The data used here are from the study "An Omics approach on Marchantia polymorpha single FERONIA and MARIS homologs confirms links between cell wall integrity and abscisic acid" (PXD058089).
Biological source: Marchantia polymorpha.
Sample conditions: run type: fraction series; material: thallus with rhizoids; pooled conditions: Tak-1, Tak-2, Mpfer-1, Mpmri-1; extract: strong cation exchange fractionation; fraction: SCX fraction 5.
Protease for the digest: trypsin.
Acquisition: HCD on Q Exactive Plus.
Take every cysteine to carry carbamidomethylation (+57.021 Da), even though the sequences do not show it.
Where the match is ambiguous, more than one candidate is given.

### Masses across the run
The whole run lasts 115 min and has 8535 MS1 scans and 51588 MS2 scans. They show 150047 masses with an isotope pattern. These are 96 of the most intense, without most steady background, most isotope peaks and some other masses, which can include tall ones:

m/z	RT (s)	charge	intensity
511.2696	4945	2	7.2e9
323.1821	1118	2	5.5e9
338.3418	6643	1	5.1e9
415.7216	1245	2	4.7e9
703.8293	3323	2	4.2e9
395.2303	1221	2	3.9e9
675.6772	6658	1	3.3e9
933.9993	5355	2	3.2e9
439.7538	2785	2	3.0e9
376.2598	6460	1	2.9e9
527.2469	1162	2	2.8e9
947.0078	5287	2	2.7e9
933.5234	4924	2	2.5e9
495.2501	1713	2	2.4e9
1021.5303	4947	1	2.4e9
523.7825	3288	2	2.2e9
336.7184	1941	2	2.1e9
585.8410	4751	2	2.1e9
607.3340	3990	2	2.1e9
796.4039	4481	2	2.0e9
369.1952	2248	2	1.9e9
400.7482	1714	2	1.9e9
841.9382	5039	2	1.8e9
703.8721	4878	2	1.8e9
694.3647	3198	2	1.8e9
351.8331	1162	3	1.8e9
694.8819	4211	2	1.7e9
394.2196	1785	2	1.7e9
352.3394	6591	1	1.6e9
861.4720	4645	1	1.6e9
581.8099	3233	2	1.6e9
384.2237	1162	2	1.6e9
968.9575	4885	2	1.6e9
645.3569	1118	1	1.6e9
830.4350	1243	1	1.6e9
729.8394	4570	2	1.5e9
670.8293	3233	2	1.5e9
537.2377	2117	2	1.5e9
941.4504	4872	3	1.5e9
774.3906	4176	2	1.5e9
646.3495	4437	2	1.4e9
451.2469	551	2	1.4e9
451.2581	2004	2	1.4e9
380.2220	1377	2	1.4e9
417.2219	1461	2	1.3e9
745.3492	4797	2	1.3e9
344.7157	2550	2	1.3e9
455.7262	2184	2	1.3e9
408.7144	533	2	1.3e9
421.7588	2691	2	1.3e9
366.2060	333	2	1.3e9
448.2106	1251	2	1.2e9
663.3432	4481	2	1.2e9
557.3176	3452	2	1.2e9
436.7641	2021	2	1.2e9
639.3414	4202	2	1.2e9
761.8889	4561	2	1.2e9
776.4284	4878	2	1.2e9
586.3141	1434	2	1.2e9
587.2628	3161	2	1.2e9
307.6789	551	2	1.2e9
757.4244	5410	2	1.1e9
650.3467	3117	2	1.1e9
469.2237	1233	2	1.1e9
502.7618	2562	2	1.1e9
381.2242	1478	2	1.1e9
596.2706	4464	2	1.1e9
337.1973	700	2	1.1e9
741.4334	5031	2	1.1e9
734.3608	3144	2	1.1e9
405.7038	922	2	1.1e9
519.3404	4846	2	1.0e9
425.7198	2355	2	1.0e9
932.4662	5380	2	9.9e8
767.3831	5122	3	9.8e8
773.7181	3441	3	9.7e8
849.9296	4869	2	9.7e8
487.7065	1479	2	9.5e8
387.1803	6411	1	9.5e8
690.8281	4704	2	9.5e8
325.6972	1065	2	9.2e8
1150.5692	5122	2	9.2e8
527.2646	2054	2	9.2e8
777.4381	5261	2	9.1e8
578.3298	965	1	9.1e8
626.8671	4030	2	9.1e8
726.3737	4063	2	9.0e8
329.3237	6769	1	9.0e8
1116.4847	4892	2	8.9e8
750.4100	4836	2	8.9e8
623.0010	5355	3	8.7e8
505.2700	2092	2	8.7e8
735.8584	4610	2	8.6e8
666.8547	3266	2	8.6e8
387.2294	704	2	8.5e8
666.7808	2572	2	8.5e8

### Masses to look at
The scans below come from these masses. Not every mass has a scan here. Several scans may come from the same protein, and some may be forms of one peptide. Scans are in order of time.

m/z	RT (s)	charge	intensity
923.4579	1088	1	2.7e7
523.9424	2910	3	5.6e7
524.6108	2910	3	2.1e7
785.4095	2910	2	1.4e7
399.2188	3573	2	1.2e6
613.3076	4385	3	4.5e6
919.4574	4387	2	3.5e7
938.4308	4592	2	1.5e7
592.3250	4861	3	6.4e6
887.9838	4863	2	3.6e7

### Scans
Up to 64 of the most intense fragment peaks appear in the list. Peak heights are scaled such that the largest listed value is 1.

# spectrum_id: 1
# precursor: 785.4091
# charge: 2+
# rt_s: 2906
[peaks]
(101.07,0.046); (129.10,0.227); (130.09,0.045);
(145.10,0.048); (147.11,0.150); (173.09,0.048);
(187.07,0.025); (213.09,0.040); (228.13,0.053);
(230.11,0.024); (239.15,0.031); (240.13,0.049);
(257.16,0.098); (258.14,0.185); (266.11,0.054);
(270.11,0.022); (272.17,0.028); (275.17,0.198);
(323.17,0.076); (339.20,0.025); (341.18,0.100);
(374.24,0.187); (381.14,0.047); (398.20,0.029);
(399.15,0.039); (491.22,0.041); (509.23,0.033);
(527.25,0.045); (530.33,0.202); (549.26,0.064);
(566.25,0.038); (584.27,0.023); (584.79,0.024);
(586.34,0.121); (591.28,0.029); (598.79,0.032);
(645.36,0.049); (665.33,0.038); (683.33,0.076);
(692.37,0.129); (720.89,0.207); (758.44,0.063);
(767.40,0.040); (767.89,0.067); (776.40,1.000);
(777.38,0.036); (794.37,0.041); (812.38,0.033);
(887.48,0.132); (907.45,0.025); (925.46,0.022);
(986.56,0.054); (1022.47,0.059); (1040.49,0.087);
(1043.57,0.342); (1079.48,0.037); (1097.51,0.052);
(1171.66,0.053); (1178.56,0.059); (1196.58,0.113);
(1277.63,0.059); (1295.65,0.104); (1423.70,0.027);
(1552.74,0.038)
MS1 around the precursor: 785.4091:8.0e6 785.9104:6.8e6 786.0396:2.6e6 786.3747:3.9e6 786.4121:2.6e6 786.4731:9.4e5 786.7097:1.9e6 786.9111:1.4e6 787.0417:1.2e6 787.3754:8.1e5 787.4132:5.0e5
Matched peaks: 101.07: Imm-Q, 129.10: y1-H2O, 130.09: y1-NH3, 147.11: y1, 187.07: b2, 213.09: int. PD, 228.13: int. VQ, 257.16: y2-H2O, 258.14: y2-NH3, 266.11: b3-H2O, 270.11: int. GPD, 275.17: y2, 341.18: int. PDK, 374.24: y3, 381.14: b4-H2O, 398.20: int. GPDK, 399.15: b4, 509.23: b5-H2O, 527.25: b5, 530.33: y5, 549.26: b11++, 566.25: b6-H2O, 584.27: b6, 586.34: y11++, 598.79: b12++, 645.36: y6, 665.33: b7-H2O, 683.33: b7, 692.37: y13++, 720.89: y14++, 758.44: y7, 776.40: precursor-H2O++, 794.37: b8-H2O, 812.38: b8, 887.48: y8, 907.45: b9-H2O, 925.46: b9, 986.56: y9, 1022.47: b10-H2O, 1040.49: b10, 1043.57: y10, 1097.51: b11, 1171.66: y11, 1178.56: b12-H2O, 1196.58: b12, 1277.63: b13-H2O, 1295.65: b13, 1423.70: b14
Proposed peptides:
1. EGPDKGVELDGVVQK, probability 99%

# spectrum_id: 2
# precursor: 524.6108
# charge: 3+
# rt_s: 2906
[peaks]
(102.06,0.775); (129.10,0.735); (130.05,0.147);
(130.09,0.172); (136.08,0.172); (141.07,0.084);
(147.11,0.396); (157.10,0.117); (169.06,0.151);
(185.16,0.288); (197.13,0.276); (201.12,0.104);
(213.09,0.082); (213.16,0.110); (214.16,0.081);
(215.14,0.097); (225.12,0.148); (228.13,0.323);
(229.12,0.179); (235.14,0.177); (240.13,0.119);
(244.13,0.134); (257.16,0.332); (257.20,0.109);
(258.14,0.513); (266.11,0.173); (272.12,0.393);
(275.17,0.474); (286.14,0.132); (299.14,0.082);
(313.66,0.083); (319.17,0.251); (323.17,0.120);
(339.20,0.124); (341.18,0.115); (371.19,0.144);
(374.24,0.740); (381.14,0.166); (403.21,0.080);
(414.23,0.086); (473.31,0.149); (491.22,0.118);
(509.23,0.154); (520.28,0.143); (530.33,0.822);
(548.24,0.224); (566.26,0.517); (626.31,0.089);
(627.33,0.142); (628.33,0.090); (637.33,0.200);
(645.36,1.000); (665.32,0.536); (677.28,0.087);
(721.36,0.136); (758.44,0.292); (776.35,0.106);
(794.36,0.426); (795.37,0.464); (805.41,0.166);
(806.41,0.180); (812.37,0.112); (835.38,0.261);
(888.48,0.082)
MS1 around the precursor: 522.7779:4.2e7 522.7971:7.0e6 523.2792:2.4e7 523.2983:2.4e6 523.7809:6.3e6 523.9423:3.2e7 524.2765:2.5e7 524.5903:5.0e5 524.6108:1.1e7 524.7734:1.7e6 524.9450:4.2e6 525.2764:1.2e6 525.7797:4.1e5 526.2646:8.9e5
Matched peaks: 102.06: a1, 129.10: y1-H2O, 130.09: y1-NH3, 147.11: y1, 157.10: int. GV, 169.06: b2-H2O, 201.12: int. VE-CO, 213.09: int. PD, 228.13: int. VQ, 229.12: int. VE, 244.13: int. DK, 257.16: y2-H2O, 258.14: y2-NH3, 266.11: b3-H2O, 272.12: int. DGV, 275.17: y2, 286.14: int. GVE, 341.18: int. PDK, 371.19: int. DGVV, 374.24: y3, 381.14: b4-H2O, 414.23: int. KGVE, 473.31: y4, 509.23: b5-H2O, 530.33: y5, 566.26: b6-H2O, 626.31: int. PDKGVE, 628.33: y6-NH3, 645.36: y6, 665.32: b7-H2O, 758.44: y7, 794.36: b8-H2O, 795.37: b8-H2O 13C, 812.37: b8
Proposed peptides:
1. EGPDKGVELDGVVQK at M+2, probability 99%

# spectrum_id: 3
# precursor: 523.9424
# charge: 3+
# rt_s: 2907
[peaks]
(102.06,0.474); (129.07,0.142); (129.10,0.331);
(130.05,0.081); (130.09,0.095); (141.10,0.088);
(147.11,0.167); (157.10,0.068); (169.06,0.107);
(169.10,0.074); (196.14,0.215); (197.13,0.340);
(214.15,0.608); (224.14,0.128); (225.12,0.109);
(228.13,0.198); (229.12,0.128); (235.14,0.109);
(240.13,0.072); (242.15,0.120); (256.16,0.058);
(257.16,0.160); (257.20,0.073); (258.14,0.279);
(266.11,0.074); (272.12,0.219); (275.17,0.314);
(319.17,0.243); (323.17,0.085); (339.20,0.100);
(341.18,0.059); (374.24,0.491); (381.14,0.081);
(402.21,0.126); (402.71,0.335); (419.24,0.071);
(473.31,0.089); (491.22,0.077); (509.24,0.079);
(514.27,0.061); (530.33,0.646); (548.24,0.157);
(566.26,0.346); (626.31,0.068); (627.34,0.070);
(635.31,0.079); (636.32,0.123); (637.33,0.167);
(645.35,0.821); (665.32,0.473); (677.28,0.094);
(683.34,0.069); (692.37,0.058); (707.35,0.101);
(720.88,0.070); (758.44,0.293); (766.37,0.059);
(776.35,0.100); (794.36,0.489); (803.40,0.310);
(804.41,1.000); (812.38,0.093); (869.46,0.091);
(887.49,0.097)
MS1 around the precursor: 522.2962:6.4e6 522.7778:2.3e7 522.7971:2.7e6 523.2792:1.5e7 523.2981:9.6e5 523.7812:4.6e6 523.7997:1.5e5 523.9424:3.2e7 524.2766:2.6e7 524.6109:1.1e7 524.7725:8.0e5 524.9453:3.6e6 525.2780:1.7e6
Same neutral mass as scan 1, at another charge and at about the same time. The peaks in common include that scan's y2, y3, y5, y6, y7, y8, y13++ and y14++.
Matched peaks: 102.06: a1, 129.10: y1-H2O, 130.09: y1-NH3, 147.11: y1, 157.10: int. GV, 169.06: b2-H2O, 228.13: int. VQ, 229.12: int. VE, 256.16: int. GVV, 257.16: y2-H2O, 258.14: y2-NH3, 266.11: b3-H2O, 272.12: int. DGV, 275.17: y2, 341.18: int. PDK, 374.24: y3, 381.14: b4-H2O, 473.31: y4, 509.24: b5-H2O, 530.33: y5, 566.26: b6-H2O, 627.34: y6-H2O, 645.35: y6, 665.32: b7-H2O, 683.34: b7, 692.37: y13++, 720.88: y14++, 758.44: y7, 794.36: b8-H2O, 812.38: b8, 869.46: y8-H2O, 887.49: y8
Proposed peptides:
1. EGPDKGVELDGVVQK, probability 99%
Another precursor seems to contribute: QIPASEPFR, charge 2, m/z 522.78; its peaks: 242.15: b2, 339.20: b3, 419.24: y3, 626.31: b6, 635.31: y5, 803.40: y7

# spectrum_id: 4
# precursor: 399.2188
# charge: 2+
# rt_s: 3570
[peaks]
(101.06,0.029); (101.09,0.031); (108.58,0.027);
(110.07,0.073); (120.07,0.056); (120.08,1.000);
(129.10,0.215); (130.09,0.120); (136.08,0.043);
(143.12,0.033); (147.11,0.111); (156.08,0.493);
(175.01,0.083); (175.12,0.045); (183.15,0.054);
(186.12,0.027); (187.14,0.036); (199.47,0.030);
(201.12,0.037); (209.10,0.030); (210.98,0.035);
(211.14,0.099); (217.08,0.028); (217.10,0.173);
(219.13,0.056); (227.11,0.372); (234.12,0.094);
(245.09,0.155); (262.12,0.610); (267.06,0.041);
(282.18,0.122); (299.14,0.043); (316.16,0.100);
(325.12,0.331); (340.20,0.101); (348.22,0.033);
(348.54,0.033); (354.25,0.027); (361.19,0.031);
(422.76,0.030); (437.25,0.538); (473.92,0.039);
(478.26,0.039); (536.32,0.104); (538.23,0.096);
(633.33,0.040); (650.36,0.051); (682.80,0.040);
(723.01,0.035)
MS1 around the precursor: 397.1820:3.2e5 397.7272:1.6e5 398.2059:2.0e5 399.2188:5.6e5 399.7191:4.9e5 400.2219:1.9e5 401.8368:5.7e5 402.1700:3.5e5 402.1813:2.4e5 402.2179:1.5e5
Matched peaks: 110.07: Imm-H, 120.08: Imm-F, 156.08: y1, 183.15: int. PL-CO, 209.10: y2-H2O, 211.14: int. PL, 219.13: y4++, 227.11: y2, 234.12: a2, 245.09: b2-NH3, 262.12: b2, 282.18: int. PLA, 340.20: y3, 361.19: b3, 437.25: y4, 536.32: y5, 633.33: y6-NH3, 650.36: y6
Proposed peptides:
1. FNVPLAH, probability 99%

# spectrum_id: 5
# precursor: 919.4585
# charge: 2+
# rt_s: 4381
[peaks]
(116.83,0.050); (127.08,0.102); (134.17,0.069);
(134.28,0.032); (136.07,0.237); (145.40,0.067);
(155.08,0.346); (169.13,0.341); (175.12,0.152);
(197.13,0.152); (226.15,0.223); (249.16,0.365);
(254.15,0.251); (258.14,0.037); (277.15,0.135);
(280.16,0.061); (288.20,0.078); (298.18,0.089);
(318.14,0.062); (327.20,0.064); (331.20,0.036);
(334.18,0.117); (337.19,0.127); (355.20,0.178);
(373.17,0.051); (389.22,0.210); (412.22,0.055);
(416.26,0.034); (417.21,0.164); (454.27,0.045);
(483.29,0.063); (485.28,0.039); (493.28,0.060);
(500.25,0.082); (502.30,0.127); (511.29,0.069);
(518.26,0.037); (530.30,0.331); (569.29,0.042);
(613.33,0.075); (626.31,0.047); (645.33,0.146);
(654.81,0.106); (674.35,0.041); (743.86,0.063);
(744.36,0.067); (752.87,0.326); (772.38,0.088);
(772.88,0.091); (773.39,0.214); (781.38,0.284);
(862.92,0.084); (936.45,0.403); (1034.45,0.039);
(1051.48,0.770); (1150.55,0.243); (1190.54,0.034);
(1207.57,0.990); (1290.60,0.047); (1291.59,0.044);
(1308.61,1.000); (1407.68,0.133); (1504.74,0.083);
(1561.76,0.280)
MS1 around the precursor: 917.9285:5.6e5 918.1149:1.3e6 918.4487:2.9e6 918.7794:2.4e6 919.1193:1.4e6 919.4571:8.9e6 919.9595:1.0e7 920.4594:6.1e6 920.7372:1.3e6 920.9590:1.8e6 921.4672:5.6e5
Matched peaks: 136.07: Imm-Y, 175.12: y1, 197.13: int. PV, 249.16: a2, 254.15: int. GPV, 258.14: int. VTG, 277.15: b2, 280.16: int. PVT-H2O, 288.20: y2, 298.18: int. PVT, 318.14: int. YGP, 334.18: b3, 355.20: int. GPVT, 373.17: int. TGVD, 416.26: y3, 417.21: int. YGPV, 454.27: int. PVTGV, 569.29: int. PVTGVD, 613.33: b6-H2O, 645.33: y5, 654.81: y11++, 743.86: y13-H2O++, 744.36: y13-NH3++, 752.87: y13++, 772.38: y14-H2O++, 772.88: y14-NH3++, 773.39: y6, 781.38: y14++, 862.92: y15++, 936.45: y7, 1034.45: y8-NH3, 1051.48: y8, 1150.55: y9, 1190.54: y10-NH3, 1207.57: y10, 1290.60: b12-H2O, 1291.59: b12-NH3, 1308.61: b12, 1407.68: y12, 1504.74: y13, 1561.76: y14
Proposed peptides:
1. IYGPVTGVDYQDNQLR, probability 99%

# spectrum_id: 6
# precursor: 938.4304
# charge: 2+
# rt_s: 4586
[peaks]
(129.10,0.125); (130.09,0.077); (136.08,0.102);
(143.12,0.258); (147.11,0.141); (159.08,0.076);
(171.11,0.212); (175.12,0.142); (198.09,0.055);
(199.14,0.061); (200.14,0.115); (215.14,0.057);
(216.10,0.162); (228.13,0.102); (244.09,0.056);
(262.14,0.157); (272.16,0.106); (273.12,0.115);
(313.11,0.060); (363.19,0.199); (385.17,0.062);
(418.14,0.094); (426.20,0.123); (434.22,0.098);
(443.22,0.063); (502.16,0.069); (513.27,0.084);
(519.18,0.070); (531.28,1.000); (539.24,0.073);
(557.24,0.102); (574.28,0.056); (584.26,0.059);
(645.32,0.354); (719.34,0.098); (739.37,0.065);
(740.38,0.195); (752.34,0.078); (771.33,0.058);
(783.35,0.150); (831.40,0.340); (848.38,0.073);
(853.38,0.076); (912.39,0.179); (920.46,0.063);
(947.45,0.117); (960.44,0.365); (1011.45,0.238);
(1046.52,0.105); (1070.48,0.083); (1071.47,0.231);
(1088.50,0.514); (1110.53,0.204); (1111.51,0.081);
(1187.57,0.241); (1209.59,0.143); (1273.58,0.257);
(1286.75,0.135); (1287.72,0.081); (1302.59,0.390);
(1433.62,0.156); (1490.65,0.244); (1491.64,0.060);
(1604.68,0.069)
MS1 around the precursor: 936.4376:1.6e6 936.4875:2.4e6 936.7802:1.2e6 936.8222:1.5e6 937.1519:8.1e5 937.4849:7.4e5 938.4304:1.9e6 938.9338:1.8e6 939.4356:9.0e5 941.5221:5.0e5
Matched peaks: 129.10: y1-H2O, 130.09: y1-NH3, 143.12: a2, 147.11: y1, 171.11: b2, 198.09: int. TN-H2O, 200.14: int. VQ-CO, 215.14: int. IT, 216.10: int. TN, 228.13: int. VQ, 262.14: y2, 272.16: b3, 273.12: int. TNG, 363.19: y3, 385.17: int. PATD, 418.14: int. NGMD, 426.20: b5-NH3, 434.22: y4, 443.22: b5, 513.27: y5-H2O, 531.28: y5, 557.24: b6-NH3, 645.32: y6, 771.33: b8-NH3, 831.40: y7, 853.38: y15++, 960.44: y8, 1071.47: y9-NH3, 1088.50: y9, 1187.57: y10, 1302.59: y11, 1433.62: y12, 1490.65: y13
Proposed peptides:
1. GITNGMDVQEWNPATDK, probability 99%
Another precursor seems to contribute: SAENSLYVVEGM[Oxidation]QFER, charge 2, m/z 937.93; its peaks: 159.08: b2, 175.12: y1, 783.35: y6, 912.39: y7, 1011.45: y8, 1110.53: y9, 1273.58: y10

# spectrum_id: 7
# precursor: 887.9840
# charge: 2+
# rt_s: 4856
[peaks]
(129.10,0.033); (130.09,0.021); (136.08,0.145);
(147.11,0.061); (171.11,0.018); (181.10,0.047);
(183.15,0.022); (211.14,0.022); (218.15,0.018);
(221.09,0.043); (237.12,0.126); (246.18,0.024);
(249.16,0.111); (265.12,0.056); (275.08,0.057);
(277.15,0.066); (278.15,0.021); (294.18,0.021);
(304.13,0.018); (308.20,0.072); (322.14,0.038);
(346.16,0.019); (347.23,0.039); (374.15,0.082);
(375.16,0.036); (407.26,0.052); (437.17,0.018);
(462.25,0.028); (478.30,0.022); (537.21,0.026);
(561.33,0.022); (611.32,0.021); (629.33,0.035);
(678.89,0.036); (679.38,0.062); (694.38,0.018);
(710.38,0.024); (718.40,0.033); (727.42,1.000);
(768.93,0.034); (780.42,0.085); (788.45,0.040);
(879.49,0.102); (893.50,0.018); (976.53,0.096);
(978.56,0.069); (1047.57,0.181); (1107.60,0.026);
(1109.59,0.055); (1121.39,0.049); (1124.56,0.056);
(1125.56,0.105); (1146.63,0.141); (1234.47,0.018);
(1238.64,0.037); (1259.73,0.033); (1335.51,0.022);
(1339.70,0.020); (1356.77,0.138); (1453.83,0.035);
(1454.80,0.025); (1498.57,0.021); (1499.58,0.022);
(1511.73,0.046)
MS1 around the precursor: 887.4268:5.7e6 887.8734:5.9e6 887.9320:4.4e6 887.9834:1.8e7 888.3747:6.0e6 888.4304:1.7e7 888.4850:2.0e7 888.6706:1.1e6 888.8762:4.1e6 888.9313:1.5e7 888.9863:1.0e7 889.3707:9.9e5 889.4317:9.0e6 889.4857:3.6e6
Matched peaks: 129.10: y1-H2O, 130.09: y1-NH3, 136.08: Imm-Y, 147.11: y1, 171.11: int. VA, 183.15: int. PI-CO, 211.14: int. PI, 221.09: b2, 246.18: y2, 304.13: b3-H2O, 308.20: int. PPI, 322.14: b3, 347.23: y3, 407.26: int. PPIV, 462.25: y4, 478.30: int. PPIVA, 561.33: y5, 611.32: b6-H2O, 629.33: b6, 678.89: y14++, 710.38: b7-H2O, 718.40: y15-H2O++, 727.42: y15++, 768.93: y16-H2O++, 788.45: y8, 976.53: y10, 1047.57: y11, 1146.63: y12, 1259.73: y13, 1356.77: y14, 1453.83: y15
Proposed peptides:
1. YGTPPIVASTGGLVDTVK, probability 99%

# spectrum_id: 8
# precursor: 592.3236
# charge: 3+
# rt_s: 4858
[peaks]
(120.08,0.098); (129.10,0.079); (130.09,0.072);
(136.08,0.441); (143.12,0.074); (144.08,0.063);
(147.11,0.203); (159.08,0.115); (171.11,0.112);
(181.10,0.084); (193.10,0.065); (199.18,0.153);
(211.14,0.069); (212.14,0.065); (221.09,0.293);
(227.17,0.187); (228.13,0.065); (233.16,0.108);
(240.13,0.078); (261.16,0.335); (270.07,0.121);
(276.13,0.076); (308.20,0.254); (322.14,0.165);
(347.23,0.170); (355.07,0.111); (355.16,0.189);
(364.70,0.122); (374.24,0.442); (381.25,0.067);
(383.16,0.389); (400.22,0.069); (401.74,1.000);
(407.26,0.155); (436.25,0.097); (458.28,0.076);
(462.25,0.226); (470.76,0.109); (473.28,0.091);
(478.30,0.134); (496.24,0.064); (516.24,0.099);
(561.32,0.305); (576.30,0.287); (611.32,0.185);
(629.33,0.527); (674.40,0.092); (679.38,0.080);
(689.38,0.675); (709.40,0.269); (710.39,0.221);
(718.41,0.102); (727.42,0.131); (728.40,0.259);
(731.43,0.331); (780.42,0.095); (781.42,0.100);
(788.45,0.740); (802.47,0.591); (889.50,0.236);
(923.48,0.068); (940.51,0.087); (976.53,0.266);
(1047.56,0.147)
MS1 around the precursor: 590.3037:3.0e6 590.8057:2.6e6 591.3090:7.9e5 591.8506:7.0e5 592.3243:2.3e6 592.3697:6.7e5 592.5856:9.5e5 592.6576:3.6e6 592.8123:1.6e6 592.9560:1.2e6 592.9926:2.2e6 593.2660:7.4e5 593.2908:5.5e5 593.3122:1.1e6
Same neutral mass as scan 7, in a different charge state and at about the same time. Recurring here: scan 7's y1, y3, y4, y5, y8, y10, y11 and y15++.
Matched peaks: 129.10: y1-H2O, 130.09: y1-NH3, 136.08: Imm-Y, 143.12: int. VA-CO, 147.11: y1, 159.08: int. GT, 171.11: int. VA, 193.10: a2, 211.14: int. PI, 221.09: b2, 228.13: int. GGL, 308.20: int. PPI, 322.14: b3, 347.23: y3, 381.25: int. PIVA, 407.26: int. PPIV, 436.25: y9-H2O++, 462.25: y4, 478.30: int. PPIVA, 516.24: b5, 561.32: y5, 611.32: b6-H2O, 629.33: b6, 674.40: y6, 710.39: b7-H2O, 718.41: y15-H2O++, 727.42: y15++, 728.40: b7, 731.43: y7, 781.42: b8-H2O, 788.45: y8, 889.50: y9, 976.53: y10, 1047.56: y11
Proposed peptides:
1. YGTPPIVASTGGLVDTVK, probability 99%

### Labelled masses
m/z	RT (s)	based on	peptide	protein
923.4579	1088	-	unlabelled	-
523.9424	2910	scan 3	EGPDKGVELDGVVQK	Starch synthase, chloroplastic/amyloplastic (A0A176WRS2)
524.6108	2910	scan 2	EGPDKGVELDGVVQK at M+2	Starch synthase, chloroplastic/amyloplastic (A0A176WRS2)
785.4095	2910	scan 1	EGPDKGVELDGVVQK	Starch synthase, chloroplastic/amyloplastic (A0A176WRS2)
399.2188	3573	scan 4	FNVPLAH	Starch synthase, chloroplastic/amyloplastic (A0A176WRS2)
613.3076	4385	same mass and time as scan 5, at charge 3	IYGPVTGVDYQDNQLR	Starch synthase, chloroplastic/amyloplastic (A0A176WRS2)
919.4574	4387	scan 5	IYGPVTGVDYQDNQLR	Starch synthase, chloroplastic/amyloplastic (A0A176WRS2)
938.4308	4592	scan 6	GITNGMDVQEWNPATDK	Starch synthase, chloroplastic/amyloplastic (A0A176WRS2)
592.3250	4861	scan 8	YGTPPIVASTGGLVDTVK	Starch synthase, chloroplastic/amyloplastic (A0A176WRS2)
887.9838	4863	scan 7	YGTPPIVASTGGLVDTVK	Starch synthase, chloroplastic/amyloplastic (A0A176WRS2)

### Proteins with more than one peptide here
- Scans 1, 2, 3, 4, 5, 6, 7 and 8: 5 peptides of Starch synthase, chloroplastic/amyloplastic (AXG93_1864s1130, A0A176WRS2). These scans cover residues 189-204, 338-352, 357-373, 470-476 and 504-521 of its 617 residues.